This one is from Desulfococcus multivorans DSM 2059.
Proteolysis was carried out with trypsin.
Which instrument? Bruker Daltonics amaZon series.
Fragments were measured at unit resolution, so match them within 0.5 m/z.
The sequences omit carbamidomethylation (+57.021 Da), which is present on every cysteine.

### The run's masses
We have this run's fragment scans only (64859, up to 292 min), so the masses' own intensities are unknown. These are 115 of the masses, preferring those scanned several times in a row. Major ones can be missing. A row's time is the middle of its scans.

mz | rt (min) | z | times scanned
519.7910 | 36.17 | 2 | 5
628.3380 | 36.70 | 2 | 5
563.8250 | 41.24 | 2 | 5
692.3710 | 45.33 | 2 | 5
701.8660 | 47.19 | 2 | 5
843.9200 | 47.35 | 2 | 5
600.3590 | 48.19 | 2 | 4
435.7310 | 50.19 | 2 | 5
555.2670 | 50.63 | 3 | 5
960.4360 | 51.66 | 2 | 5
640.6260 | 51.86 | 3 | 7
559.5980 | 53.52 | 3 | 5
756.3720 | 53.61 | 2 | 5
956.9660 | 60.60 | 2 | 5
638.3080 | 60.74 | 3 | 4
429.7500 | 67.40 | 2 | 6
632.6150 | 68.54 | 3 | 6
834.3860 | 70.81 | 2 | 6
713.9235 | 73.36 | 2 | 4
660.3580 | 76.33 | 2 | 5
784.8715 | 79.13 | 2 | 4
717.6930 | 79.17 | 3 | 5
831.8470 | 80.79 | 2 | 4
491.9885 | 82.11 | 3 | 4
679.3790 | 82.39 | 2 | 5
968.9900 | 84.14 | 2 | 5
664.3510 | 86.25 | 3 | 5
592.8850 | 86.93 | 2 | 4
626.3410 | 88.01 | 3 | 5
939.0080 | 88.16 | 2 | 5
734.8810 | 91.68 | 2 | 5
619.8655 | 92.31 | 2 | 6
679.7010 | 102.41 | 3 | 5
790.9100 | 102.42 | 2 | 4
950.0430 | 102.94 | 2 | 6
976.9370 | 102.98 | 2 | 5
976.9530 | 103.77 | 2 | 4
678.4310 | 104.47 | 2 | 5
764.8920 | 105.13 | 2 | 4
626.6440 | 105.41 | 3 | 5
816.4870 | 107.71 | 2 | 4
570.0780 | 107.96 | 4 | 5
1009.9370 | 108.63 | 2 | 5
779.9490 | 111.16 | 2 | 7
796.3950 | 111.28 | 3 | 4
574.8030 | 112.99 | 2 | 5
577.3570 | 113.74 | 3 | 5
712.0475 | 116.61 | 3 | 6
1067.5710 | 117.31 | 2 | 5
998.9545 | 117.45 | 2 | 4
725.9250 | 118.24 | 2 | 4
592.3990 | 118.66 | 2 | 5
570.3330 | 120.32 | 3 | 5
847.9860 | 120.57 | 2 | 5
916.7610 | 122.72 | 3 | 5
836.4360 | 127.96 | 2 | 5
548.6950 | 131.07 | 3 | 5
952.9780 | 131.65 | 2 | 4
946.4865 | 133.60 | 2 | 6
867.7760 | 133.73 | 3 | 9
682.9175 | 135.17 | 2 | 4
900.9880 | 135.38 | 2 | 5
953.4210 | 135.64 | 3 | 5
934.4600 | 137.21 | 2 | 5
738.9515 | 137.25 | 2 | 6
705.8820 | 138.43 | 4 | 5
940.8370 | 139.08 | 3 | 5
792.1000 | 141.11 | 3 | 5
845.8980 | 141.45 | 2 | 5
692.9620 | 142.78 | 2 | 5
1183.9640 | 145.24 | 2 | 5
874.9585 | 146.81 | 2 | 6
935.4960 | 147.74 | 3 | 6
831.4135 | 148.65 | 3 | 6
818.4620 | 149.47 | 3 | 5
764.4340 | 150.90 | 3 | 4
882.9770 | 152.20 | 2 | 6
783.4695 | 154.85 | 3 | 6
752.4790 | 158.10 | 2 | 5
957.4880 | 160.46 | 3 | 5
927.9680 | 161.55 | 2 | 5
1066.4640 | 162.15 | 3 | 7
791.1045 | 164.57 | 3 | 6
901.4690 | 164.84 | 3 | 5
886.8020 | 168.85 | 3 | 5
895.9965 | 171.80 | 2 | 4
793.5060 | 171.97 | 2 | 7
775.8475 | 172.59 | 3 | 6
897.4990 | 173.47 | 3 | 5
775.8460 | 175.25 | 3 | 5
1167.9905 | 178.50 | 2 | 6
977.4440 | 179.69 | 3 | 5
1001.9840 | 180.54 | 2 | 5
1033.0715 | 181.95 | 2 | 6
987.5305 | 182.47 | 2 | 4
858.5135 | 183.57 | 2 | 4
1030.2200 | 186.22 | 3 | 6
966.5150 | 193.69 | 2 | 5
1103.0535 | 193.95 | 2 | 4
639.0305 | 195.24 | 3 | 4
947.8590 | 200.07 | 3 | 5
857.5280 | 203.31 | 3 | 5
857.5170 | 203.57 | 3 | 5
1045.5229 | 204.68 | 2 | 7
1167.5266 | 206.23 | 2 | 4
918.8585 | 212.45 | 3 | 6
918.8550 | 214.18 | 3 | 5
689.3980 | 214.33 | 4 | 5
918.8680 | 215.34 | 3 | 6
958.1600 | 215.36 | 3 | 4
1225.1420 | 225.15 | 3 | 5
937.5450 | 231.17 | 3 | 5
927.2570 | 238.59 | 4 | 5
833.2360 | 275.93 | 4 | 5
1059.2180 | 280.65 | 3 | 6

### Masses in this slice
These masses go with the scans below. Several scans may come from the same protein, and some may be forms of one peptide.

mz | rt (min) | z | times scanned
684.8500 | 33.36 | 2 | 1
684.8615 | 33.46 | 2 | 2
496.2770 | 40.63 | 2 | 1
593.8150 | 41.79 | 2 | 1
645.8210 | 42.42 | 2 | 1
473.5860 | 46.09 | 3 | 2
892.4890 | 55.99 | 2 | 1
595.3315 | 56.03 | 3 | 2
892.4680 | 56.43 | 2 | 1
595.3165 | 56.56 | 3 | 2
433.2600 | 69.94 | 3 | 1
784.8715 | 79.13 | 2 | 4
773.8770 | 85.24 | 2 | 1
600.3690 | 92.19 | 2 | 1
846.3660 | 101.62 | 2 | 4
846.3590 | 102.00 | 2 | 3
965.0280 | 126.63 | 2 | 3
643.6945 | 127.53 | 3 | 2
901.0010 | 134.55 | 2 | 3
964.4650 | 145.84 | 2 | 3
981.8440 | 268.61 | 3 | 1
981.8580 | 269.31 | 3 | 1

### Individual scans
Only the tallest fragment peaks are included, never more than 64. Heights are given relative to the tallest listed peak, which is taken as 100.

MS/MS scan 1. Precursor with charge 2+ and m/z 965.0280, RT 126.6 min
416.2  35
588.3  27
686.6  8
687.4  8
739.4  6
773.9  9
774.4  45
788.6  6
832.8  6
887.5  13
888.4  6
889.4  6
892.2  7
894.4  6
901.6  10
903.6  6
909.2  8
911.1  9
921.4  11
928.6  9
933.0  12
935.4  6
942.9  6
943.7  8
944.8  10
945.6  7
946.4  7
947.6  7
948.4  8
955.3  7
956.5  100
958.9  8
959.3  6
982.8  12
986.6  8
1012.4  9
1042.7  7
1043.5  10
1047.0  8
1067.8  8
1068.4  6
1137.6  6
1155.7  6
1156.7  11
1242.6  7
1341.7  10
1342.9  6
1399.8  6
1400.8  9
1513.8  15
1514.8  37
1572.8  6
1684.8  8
Assignment: KVELSETGVVLSVGDGIAR
P(correct): 0.90
Other candidates: none close
Annotated peaks: [(416.2, "y4"), (588.3, "y6"), (687.4, "y7"), (774.4, "y8"), (887.5, "y9"), (888.4, "y9 M+1"), (956.5, "prec-H2O++"), (986.6, "y10"), (1042.7, "b10"), (1137.6, "b11-H2O"), (1155.7, "b11"), (1242.6, "b12"), (1341.7, "b13"), (1342.9, "b13 M+1"), (1513.8, "b15"), (1572.8, "y16"), (1684.8, "y17-NH3")]

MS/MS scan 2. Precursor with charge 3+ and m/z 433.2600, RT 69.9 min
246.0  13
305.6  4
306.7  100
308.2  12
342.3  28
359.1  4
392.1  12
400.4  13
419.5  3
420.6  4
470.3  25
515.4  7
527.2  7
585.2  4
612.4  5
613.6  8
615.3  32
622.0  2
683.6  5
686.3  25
Assignment: RVEMVAPGVIAR
P(correct): 0.99
Other candidates: none close
Annotated peaks: [(246.0, "y2"), (306.7, "y6++"), (308.2, "b5++"), (342.3, "y7++"), (359.1, "y3"), (392.1, "y8++ or b7++"), (420.6, "b8++"), (470.3, "b9++"), (515.4, "y5"), (612.4, "y6"), (615.3, "b5"), (686.3, "b6")]

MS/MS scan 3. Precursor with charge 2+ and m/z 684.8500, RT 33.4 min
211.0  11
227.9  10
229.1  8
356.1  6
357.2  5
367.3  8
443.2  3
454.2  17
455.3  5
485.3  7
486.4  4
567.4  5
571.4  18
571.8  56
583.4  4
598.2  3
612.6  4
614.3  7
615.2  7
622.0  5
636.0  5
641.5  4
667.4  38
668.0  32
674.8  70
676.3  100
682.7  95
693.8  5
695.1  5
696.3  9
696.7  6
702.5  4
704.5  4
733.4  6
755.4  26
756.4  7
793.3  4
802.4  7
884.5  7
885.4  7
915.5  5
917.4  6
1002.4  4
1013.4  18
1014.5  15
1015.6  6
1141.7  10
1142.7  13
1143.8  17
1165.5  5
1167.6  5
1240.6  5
Assignment: VQKEESTLSYGK
P(correct): 0.99
Other candidates: none close
Annotated peaks: [(211.0, "b2-NH3"), (356.1, "b3"), (367.3, "y3"), (454.2, "y4"), (455.3, "y4 M+1"), (485.3, "b4"), (567.4, "y5"), (571.4, "y10++"), (614.3, "b5"), (755.4, "y7"), (756.4, "y7 M+1"), (802.4, "b7"), (884.5, "y8"), (915.5, "b8"), (1002.4, "b9"), (1013.4, "y9"), (1141.7, "y10"), (1165.5, "b10")]

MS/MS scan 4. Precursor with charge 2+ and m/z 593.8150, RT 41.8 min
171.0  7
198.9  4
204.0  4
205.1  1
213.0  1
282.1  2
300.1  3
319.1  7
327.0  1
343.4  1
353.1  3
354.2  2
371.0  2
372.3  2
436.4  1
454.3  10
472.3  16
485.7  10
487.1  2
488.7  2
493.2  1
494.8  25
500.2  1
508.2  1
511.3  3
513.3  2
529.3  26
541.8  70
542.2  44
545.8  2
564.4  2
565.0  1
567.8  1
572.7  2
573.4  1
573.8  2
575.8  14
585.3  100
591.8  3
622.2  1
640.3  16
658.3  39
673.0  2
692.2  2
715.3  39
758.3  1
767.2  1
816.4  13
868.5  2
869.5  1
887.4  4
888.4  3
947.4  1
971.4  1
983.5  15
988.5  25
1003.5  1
Assignment: VVTATGEPIDGK
P(correct): 0.99
Other candidates: none close
Annotated peaks: [(171.0, "a2"), (204.0, "y2"), (300.1, "b3"), (319.1, "y3"), (353.1, "b4-H2O"), (454.3, "b5-H2O"), (472.3, "b5"), (485.7, "y10-H2O++"), (494.8, "y10++"), (529.3, "y5 or b6"), (640.3, "b7-H2O or y6-H2O"), (658.3, "y6"), (715.3, "y7"), (816.4, "y8"), (887.4, "y9"), (983.5, "b10"), (988.5, "y10")]

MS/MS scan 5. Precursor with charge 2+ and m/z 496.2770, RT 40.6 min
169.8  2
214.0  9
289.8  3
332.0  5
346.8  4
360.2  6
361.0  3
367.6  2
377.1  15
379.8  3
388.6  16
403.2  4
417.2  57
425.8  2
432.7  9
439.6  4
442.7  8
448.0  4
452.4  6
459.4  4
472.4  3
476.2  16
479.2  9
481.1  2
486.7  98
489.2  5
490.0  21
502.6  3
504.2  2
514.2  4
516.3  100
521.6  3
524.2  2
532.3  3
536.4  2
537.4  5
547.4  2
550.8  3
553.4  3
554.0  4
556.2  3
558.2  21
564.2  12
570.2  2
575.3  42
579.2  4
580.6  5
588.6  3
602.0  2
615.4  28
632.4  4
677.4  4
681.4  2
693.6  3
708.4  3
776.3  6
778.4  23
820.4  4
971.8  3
Assignment: VNYVVGNAR
P(correct): 0.99
Other candidates: none close
Annotated peaks: [(214.0, "b2"), (377.1, "b3"), (417.2, "y4"), (476.2, "b4"), (516.3, "y5"), (558.2, "b5-NH3"), (575.3, "b5"), (615.4, "y6"), (632.4, "b6"), (778.4, "y7")]

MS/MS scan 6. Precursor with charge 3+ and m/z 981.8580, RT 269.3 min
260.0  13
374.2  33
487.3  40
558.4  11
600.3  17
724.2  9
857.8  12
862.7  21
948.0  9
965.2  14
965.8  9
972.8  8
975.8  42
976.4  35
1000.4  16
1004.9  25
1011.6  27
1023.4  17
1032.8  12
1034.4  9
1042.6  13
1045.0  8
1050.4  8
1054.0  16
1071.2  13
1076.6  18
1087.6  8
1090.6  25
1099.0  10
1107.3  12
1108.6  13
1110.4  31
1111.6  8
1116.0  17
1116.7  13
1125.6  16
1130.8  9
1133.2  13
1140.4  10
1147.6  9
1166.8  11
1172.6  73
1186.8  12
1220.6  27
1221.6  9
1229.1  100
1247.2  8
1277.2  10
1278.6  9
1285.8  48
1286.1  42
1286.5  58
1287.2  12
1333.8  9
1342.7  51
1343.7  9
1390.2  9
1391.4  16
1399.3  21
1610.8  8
Assignment: FDQVMHEFSVIPGVLEDASEIILNLK
P(correct): 0.90
Other candidates: none close
Annotated peaks: [(260.0, "y2"), (374.2, "y3"), (487.3, "y4"), (558.4, "y10++"), (600.3, "y5"), (862.7, "y16++"), (972.8, "b17++"), (975.8, "prec-H2O+++"), (1000.4, "y9"), (1034.4, "b8"), (1042.6, "b19-H2O++"), (1116.0, "b20++"), (1172.6, "b21++"), (1220.6, "b10"), (1221.6, "b10 M+1"), (1229.1, "b22++"), (1285.8, "b23++"), (1333.8, "b11 or b24-H2O++"), (1342.7, "b24++"), (1610.8, "y15")]

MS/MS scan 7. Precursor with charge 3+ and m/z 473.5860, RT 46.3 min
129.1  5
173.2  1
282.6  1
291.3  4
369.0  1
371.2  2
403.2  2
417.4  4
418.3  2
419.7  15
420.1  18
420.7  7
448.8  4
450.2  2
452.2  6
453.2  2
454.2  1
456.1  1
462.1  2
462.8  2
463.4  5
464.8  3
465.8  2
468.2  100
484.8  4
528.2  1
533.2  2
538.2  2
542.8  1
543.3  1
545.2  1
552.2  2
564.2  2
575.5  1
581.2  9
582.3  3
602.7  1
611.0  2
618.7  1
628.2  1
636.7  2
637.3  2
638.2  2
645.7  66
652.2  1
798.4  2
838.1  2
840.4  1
Assignment: KSVHEPCYTGLK
P(correct): 0.99
Other candidates: none close
Annotated peaks: [(129.1, "y1-H2O"), (419.7, "y7++ or b7++"), (452.2, "b4"), (453.2, "b4 M+1"), (581.2, "y5 or b5"), (645.7, "y11++")]

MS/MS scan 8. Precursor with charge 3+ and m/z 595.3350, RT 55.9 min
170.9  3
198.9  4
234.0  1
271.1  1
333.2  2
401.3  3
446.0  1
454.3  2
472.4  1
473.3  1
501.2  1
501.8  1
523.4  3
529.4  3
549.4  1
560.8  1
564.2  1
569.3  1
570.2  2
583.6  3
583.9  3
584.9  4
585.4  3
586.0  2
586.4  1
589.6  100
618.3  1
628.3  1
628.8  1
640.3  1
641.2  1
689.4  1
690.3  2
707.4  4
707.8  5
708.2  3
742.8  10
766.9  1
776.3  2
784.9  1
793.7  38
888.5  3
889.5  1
Assignment: VVTATGEPIDGKGPIDSK
P(correct): 0.99
Other candidates: none close
Annotated peaks: [(198.9, "b2"), (401.3, "y8++"), (584.9, "b12++"), (589.6, "prec-H2O+++"), (707.8, "y14++"), (742.8, "y15++"), (793.7, "y16++")]

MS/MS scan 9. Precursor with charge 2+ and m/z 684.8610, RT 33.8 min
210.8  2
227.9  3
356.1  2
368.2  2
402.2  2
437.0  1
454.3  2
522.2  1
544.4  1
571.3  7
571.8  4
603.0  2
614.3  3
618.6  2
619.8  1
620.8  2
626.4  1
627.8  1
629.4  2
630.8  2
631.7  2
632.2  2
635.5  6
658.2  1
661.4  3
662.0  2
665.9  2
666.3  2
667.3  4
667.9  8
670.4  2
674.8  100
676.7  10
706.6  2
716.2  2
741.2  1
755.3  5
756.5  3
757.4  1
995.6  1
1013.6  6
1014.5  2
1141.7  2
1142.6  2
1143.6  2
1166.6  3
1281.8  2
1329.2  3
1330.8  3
The same precursor as scan 3 and at about the same time. Recurring here: that scan's b3, b5, y4, y7, y9 and y10++.
Assignment: VQKEESTLSYGK
P(correct): 0.99
Other candidates: none close
Annotated peaks: [(227.9, "b2"), (356.1, "b3"), (454.3, "y4"), (571.3, "y10++"), (614.3, "b5"), (635.5, "y11++"), (676.7, "prec-NH3++"), (755.3, "y7"), (756.5, "y7 M+1"), (1013.6, "y9"), (1014.5, "y9 M+1")]

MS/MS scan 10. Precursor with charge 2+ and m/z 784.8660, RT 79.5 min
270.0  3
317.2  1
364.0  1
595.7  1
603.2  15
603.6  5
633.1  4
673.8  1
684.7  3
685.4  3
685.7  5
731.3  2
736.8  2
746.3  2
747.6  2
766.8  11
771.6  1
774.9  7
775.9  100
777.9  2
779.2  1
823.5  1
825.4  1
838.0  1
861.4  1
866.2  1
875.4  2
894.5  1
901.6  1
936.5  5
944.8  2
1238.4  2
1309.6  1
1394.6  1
Assignment: EAYPGDIFYNHSR
P(correct): 0.90
Other candidates: none close
Annotated peaks: [(603.2, "y10++"), (633.1, "b6"), (684.7, "y11++"), (746.3, "b7"), (775.9, "prec-H2O++"), (936.5, "y7"), (1394.6, "b12")]

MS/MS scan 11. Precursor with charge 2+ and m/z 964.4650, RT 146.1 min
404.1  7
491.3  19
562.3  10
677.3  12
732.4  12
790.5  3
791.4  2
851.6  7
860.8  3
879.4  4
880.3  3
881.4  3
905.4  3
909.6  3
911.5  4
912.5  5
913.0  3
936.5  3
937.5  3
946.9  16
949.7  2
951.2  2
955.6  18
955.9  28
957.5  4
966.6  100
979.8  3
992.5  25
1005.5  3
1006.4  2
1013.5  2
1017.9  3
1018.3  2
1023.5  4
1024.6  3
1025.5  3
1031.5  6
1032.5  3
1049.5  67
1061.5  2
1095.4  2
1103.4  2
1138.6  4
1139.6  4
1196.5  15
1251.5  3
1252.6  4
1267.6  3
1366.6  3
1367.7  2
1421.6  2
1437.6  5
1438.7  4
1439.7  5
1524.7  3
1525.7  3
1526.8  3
Assignment: ELEAFAAFGSDLDASTQR
P(correct): 0.99
Other candidates: none close
Annotated peaks: [(404.1, "y3"), (491.3, "y4"), (562.3, "y5"), (677.3, "y6"), (732.4, "b7"), (790.5, "y7"), (851.6, "a8"), (879.4, "b8"), (905.4, "y8"), (936.5, "b9"), (955.6, "prec-H2O++"), (992.5, "y9"), (1005.5, "b10-H2O"), (1006.4, "b10-H2O M+1"), (1023.5, "b10"), (1024.6, "b10 M+1"), (1031.5, "y10-H2O"), (1049.5, "y10"), (1138.6, "b11"), (1196.5, "y11"), (1251.5, "b12"), (1267.6, "y12"), (1366.6, "b13"), (1367.7, "b13 M+1"), (1437.6, "b14"), (1438.7, "b14 M+1"), (1524.7, "b15")]

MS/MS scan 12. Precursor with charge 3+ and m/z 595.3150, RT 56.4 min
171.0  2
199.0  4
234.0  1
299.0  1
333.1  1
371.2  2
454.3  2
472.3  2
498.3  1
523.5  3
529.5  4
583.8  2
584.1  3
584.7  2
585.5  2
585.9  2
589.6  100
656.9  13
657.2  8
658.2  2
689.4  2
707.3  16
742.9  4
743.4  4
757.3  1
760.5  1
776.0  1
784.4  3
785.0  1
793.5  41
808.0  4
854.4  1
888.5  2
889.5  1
Same precursor as scan 8. Recurring here: that scan's b2, b12++, y15++ and y16++.
Assignment: VVTATGEPIDGKGPIDSK
P(correct): 0.90
Other candidates: none close
Annotated peaks: [(199.0, "b2"), (472.3, "b5"), (584.7, "b12++"), (589.6, "prec-H2O+++"), (656.9, "y13++"), (707.3, "y14++"), (742.9, "y15++"), (793.5, "y16++")]

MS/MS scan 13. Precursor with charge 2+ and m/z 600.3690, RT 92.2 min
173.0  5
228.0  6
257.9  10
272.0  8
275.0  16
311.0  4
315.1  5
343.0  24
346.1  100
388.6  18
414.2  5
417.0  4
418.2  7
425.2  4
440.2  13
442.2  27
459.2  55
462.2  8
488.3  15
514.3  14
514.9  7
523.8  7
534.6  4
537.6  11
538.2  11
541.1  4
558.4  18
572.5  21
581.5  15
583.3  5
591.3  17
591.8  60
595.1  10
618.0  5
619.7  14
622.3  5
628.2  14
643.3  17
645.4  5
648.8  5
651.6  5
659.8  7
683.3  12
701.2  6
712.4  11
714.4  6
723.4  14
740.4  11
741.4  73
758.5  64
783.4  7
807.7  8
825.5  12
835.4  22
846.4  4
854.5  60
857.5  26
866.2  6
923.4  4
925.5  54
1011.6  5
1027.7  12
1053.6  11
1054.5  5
Assignment: TAVAVDAILAQK
P(correct): 0.99
Other candidates: none close
Annotated peaks: [(173.0, "b2"), (272.0, "b3"), (275.0, "y2"), (315.1, "a4"), (343.0, "b4"), (346.1, "y3"), (414.2, "a5"), (442.2, "b5"), (459.2, "y4"), (514.3, "y10++"), (572.5, "y5"), (591.8, "prec-H2O++"), (628.2, "b7"), (643.3, "y6"), (723.4, "b8-H2O"), (740.4, "y7-H2O"), (741.4, "b8"), (758.5, "y7"), (854.5, "b9"), (857.5, "y8"), (925.5, "b10"), (1027.7, "y10"), (1053.6, "b11"), (1054.5, "b11 M+1")]

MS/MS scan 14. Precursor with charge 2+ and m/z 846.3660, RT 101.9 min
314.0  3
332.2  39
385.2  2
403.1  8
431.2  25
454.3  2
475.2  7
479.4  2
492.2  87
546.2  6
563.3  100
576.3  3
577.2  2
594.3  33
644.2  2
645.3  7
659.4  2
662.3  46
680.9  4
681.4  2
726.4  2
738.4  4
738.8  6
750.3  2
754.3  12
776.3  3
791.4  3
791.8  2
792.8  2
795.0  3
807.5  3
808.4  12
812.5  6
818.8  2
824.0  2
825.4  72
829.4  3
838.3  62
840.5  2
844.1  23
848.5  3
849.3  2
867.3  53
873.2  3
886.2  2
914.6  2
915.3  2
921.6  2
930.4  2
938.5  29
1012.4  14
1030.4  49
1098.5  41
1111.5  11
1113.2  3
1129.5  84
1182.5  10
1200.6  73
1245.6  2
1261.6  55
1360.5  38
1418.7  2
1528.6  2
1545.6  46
Assignment: DTDVYCIYVACGQK
P(correct): 0.99
Other candidates: none close
Annotated peaks: [(314.0, "b3-H2O"), (332.2, "b3 or y3"), (403.1, "a4"), (431.2, "b4"), (475.2, "y4-NH3"), (492.2, "y4"), (546.2, "y5-NH3"), (563.3, "y5"), (576.3, "b5-H2O"), (594.3, "b5"), (645.3, "y6-NH3"), (662.3, "y6"), (680.9, "y11++"), (726.4, "a6"), (738.8, "y12++"), (754.3, "b6"), (807.5, "y7-H2O"), (808.4, "y7-NH3"), (825.4, "y7"), (838.3, "prec-NH3++"), (867.3, "b7"), (938.5, "y8"), (1012.4, "b8-H2O"), (1030.4, "b8"), (1098.5, "y9"), (1111.5, "b9-H2O"), (1129.5, "b9"), (1182.5, "b10-H2O"), (1200.6, "b10"), (1261.6, "y10"), (1360.5, "b11 or y11"), (1528.6, "b13-NH3"), (1545.6, "b13")]

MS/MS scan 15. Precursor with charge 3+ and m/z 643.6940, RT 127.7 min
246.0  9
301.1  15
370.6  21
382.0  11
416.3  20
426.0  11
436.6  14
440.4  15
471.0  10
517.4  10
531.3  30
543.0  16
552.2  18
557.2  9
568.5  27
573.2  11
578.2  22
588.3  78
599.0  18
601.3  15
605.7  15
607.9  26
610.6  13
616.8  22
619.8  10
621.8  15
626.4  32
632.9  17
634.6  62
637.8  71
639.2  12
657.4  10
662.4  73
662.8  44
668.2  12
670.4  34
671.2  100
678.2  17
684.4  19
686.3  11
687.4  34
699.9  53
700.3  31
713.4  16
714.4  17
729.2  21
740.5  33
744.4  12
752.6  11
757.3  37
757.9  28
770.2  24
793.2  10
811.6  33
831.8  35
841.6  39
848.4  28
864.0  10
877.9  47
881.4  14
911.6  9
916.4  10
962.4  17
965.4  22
Same neutral mass as scan 1, in a different charge state. The peaks in common include that scan's y4, y6 and y7.
Assignment: KVELSETGVVLSVGDGIAR
P(correct): 0.99
Other candidates: none close
Annotated peaks: [(246.0, "y2"), (416.3, "y4"), (531.3, "y5"), (557.2, "b5"), (578.2, "b11++"), (588.3, "y6"), (621.8, "b12++"), (637.8, "prec-H2O+++"), (671.2, "b13++"), (686.3, "b6"), (687.4, "y7"), (699.9, "b14++"), (757.3, "b15++"), (877.9, "b18++")]

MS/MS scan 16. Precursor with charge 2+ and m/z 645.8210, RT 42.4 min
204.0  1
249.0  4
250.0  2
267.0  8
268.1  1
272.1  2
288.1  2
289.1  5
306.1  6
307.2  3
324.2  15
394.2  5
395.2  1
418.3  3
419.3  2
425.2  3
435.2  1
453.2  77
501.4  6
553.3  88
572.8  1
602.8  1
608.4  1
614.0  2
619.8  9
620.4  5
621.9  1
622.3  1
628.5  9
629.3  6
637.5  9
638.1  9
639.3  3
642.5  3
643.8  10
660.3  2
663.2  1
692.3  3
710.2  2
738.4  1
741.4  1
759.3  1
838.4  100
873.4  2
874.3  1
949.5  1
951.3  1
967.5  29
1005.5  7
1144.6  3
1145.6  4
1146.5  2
Assignment: SVHEPCYTGLK
P(correct): 0.99
Other candidates: none close
Annotated peaks: [(306.1, "b3-H2O"), (324.2, "b3"), (418.3, "y4"), (425.2, "a4"), (453.2, "b4"), (692.3, "b6-H2O"), (710.2, "b6"), (838.4, "y7"), (967.5, "y8"), (1144.6, "b10")]

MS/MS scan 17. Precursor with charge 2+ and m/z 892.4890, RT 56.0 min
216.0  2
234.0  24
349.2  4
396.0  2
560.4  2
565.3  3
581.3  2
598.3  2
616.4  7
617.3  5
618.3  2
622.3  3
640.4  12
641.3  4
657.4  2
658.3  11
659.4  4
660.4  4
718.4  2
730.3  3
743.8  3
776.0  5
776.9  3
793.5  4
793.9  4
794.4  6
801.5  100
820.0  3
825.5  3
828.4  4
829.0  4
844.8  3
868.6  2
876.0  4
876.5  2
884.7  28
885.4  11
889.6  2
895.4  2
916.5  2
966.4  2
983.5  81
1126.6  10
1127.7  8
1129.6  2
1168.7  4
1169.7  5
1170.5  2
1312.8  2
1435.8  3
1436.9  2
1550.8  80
Relative to scan 4, this peptide measures about 597.35 Da heavier. Shared peaks include scan 4's b10. Shifted by that mass, divided by the ion's charge: scan 4's y2 to 801.5 (y8 here), y3 to 916.5 (y9 here), y7 to 1312.8 (y13 here), y10++ to 793.5 (y16++ here).
Assignment: VVTATGEPIDGKGPIDSK
P(correct): 0.90
Other candidates: none close
Annotated peaks: [(234.0, "y2"), (349.2, "y3"), (598.3, "y6-H2O"), (616.4, "y6"), (640.4, "b7-H2O"), (658.3, "b7"), (659.4, "b7 M+1"), (793.5, "y16++"), (801.5, "y8"), (868.6, "b9"), (916.5, "y9"), (983.5, "b10"), (1126.6, "y11"), (1127.7, "y11 M+1"), (1168.7, "b12"), (1312.8, "y13"), (1435.8, "b15"), (1436.9, "b15 M+1"), (1550.8, "b16")]

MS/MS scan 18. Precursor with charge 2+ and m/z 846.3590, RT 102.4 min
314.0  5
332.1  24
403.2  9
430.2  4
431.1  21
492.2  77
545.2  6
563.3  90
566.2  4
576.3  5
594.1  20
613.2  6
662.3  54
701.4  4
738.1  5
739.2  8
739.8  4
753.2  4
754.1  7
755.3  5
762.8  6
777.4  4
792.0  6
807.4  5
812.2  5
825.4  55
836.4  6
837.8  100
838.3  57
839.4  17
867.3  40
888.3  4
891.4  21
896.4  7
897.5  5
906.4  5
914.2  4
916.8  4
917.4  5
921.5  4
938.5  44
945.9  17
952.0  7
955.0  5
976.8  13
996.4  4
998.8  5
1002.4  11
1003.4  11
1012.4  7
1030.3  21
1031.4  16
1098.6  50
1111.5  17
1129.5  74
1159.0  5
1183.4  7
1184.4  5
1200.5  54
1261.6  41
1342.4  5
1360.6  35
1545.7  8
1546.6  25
The same precursor as scan 14. Recurring here: that scan's b13, y4, y5, y6, y7, y8, y9 and y10.
Assignment: DTDVYCIYVACGQK
P(correct): 0.99
Other candidates: none close
Annotated peaks: [(314.0, "b3-H2O"), (332.1, "b3 or y3"), (403.2, "a4"), (431.1, "b4"), (492.2, "y4"), (545.2, "y5-H2O"), (563.3, "y5"), (566.2, "a5"), (576.3, "b5-H2O"), (594.1, "b5"), (662.3, "y6"), (807.4, "y7-H2O"), (825.4, "y7"), (837.8, "prec-H2O++"), (838.3, "prec-NH3++"), (867.3, "b7"), (921.5, "y8-NH3"), (938.5, "y8"), (1002.4, "a8"), (1012.4, "b8-H2O"), (1030.3, "b8"), (1031.4, "b8 M+1"), (1098.6, "y9"), (1111.5, "b9-H2O"), (1129.5, "b9"), (1200.5, "b10"), (1261.6, "y10"), (1360.6, "y11"), (1545.7, "b13")]

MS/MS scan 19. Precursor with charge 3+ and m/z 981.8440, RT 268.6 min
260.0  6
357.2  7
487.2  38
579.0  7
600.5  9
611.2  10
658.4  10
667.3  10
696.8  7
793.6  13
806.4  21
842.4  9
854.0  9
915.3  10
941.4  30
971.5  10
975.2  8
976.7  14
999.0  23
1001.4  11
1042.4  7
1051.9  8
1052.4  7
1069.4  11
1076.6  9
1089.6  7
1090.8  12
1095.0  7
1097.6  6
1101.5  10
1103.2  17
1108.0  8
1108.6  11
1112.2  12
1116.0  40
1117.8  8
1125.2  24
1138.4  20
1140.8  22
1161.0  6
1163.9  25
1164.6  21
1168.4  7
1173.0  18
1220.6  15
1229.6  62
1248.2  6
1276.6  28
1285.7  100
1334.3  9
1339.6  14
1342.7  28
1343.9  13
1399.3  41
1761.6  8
The same precursor as scan 6. The peaks in common include scan 6's b10, b21++, b22++, b23++, b24++, y4 and y5.
Assignment: FDQVMHEFSVIPGVLEDASEIILNLK
P(correct): 0.90
Other candidates: none close
Annotated peaks: [(487.2, "y4"), (600.5, "y5"), (611.2, "b10++"), (667.3, "b11++"), (806.4, "y15++"), (842.4, "y7"), (915.3, "b16++"), (999.0, "b18-H2O++"), (1042.4, "b19-H2O++"), (1051.9, "b19++"), (1097.6, "y10-H2O"), (1116.0, "b20++ or y10"), (1173.0, "b21++"), (1220.6, "b10"), (1229.6, "b22++"), (1285.7, "b23++"), (1342.7, "b24++")]

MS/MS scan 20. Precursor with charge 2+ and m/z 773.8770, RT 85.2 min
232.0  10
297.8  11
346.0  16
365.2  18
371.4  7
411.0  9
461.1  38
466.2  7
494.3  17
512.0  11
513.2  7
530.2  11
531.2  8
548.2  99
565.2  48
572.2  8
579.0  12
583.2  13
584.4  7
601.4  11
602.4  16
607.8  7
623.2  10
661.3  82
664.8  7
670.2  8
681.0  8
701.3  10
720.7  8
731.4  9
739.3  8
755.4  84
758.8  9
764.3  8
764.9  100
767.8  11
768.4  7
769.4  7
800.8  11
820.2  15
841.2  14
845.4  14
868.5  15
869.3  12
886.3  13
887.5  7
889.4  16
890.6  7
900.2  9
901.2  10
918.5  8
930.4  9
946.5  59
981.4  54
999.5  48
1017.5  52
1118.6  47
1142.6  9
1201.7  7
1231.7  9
Assignment: EGEITAGDIISDNGR
P(correct): 0.99
Other candidates: none close
Annotated peaks: [(232.0, "y2"), (346.0, "y3"), (461.1, "y4"), (530.2, "b5"), (548.2, "y5"), (583.2, "b6-H2O"), (584.4, "b6-H2O M+1"), (661.3, "y6"), (681.0, "y13++"), (755.4, "b8-H2O"), (764.9, "prec-H2O++"), (868.5, "b9-H2O"), (886.3, "b9"), (887.5, "b9 M+1"), (889.4, "y8"), (946.5, "y9"), (981.4, "b10-H2O"), (999.5, "b10"), (1017.5, "y10"), (1118.6, "y11"), (1201.7, "b12"), (1231.7, "y12")]

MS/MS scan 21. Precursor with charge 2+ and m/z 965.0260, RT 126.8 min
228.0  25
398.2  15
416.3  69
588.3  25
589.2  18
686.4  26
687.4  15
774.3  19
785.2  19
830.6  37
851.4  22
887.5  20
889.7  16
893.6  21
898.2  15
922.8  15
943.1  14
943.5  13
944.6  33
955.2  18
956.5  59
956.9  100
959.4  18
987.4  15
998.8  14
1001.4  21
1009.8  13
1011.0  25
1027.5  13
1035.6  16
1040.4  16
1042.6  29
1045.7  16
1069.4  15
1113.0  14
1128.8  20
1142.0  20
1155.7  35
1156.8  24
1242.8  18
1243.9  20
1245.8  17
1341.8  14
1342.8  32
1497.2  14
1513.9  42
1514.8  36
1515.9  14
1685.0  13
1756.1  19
Same precursor as scan 1 and at about the same time. The peaks in common include that scan's b12, b13, b15, y4, y6, y7, y8 and y9.
Assignment: KVELSETGVVLSVGDGIAR
P(correct): 0.90
Other candidates: none close
Annotated peaks: [(398.2, "y4-H2O"), (416.3, "y4"), (588.3, "y6"), (686.4, "b6"), (687.4, "y7"), (774.3, "y8"), (851.4, "y17++"), (887.5, "y9"), (943.5, "b9"), (956.5, "prec-H2O++"), (956.9, "prec-NH3++"), (1042.6, "b10"), (1155.7, "b11"), (1156.8, "b11 M+1"), (1242.8, "b12"), (1243.9, "y13"), (1341.8, "b13"), (1513.9, "b15"), (1514.8, "b15 M+1")]

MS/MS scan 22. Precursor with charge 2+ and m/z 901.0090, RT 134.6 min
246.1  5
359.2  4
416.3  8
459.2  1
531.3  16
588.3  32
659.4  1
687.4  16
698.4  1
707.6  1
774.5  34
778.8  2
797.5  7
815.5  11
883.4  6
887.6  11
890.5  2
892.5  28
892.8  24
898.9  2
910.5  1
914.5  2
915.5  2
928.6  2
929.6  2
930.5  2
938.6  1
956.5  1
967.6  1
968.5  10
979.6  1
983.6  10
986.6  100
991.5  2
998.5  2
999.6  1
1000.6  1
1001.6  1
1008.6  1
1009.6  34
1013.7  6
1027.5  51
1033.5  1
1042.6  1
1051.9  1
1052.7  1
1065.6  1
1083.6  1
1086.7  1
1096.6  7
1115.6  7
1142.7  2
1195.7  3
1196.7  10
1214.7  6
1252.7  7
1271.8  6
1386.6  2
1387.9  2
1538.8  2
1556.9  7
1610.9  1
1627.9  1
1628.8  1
Relative to scan 21, the neutral mass is about 128.03 Da lighter. Recurring here: scan 21's y4, y6, y7, y8 and y9. Moved by the same mass: that scan's b9 to 815.5 (b8 here), b11 to 1027.5 (b10 here).
Assignment: VELSETGVVLSVGDGIAR
P(correct): 0.99
Other candidates: none close
Annotated peaks: [(246.1, "y2"), (359.2, "y3"), (416.3, "y4"), (531.3, "y5"), (588.3, "y6"), (687.4, "y7"), (774.5, "y8"), (797.5, "b8-H2O"), (815.5, "b8"), (887.6, "y9"), (892.8, "prec-NH3++"), (968.5, "y10-H2O"), (986.6, "y10"), (1009.6, "b10-H2O"), (1027.5, "b10"), (1096.6, "b11-H2O"), (1195.7, "b12-H2O"), (1196.7, "b12-NH3"), (1252.7, "b13-H2O")]

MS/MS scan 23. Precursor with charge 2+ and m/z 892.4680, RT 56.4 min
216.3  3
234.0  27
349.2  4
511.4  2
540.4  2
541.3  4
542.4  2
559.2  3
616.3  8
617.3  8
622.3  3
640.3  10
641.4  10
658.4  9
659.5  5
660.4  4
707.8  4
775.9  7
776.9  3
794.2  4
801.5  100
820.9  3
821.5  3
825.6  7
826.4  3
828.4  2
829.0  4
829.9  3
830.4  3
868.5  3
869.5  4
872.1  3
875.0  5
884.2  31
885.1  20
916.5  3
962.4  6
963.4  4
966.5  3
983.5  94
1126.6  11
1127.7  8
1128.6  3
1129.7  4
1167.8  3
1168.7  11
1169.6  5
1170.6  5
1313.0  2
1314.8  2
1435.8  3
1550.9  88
The same precursor as scan 17 and at about the same time. The peaks in common include that scan's b15, b16, y2, y3, y6, y8, y9 and y11.
Assignment: VVTATGEPIDGKGPIDSK
P(correct): 0.99
Other candidates: none close
Annotated peaks: [(216.3, "y2-H2O"), (234.0, "y2"), (349.2, "y3"), (511.4, "b6-H2O"), (541.3, "y5-H2O"), (559.2, "y5"), (616.3, "y6"), (640.3, "b7-H2O"), (658.4, "b7"), (801.5, "y8"), (868.5, "b9"), (916.5, "y9"), (966.5, "b10-NH3"), (983.5, "b10"), (1126.6, "y11"), (1127.7, "y11 M+1"), (1168.7, "b12"), (1169.6, "b12 M+1"), (1435.8, "b15"), (1550.9, "b16")]

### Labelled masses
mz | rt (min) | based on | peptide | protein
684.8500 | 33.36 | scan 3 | VQKEESTLSYGK | rpoA
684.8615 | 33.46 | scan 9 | VQKEESTLSYGK | rpoA
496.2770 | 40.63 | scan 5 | VNYVVGNAR | rpoA
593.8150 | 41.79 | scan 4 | VVTATGEPIDGK | atpA
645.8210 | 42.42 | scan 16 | SVHEPCYTGLK | atpA
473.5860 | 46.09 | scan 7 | KSVHEPCYTGLK | atpA
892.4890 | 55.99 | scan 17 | VVTATGEPIDGKGPIDSK | atpA
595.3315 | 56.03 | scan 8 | VVTATGEPIDGKGPIDSK | atpA
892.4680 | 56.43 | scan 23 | VVTATGEPIDGKGPIDSK | atpA
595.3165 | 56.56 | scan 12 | VVTATGEPIDGKGPIDSK | atpA
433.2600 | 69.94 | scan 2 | RVEMVAPGVIAR | atpA
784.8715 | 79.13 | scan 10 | EAYPGDIFYNHSR | atpA
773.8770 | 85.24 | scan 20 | EGEITAGDIISDNGR | rpoA
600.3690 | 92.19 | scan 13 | TAVAVDAILAQK | atpA
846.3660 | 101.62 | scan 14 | DTDVYCIYVACGQK | atpA
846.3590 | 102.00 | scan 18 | DTDVYCIYVACGQK | atpA
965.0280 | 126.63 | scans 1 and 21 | KVELSETGVVLSVGDGIAR | atpA
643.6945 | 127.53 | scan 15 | KVELSETGVVLSVGDGIAR | atpA
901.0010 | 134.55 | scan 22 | VELSETGVVLSVGDGIAR | atpA
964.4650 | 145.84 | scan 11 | ELEAFAAFGSDLDASTQR | atpA
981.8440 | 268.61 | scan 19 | FDQVMHEFSVIPGVLEDASEIILNLK | rpoA
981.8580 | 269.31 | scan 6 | FDQVMHEFSVIPGVLEDASEIILNLK | rpoA

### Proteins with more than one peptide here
- Scans 1, 2, 4, 7, 8, 10, 11, 12, 13, 14, 15, 16, 17, 18, 21, 22 and 23: 11 peptides of ATP synthase subunit alpha (atpA, S7UXU7). These scans cover residues 22-40, 107-124, 128-151, 176-201, 284-296 and 391-408 of its 505 residues.
- Scans 3, 5, 6, 9, 19 and 20: 4 peptides of DNA-directed RNA polymerase subunit alpha (rpoA, S7T9I8). These scans cover residues 20-31, 67-92, 113-127 and 186-194 of its 340 residues.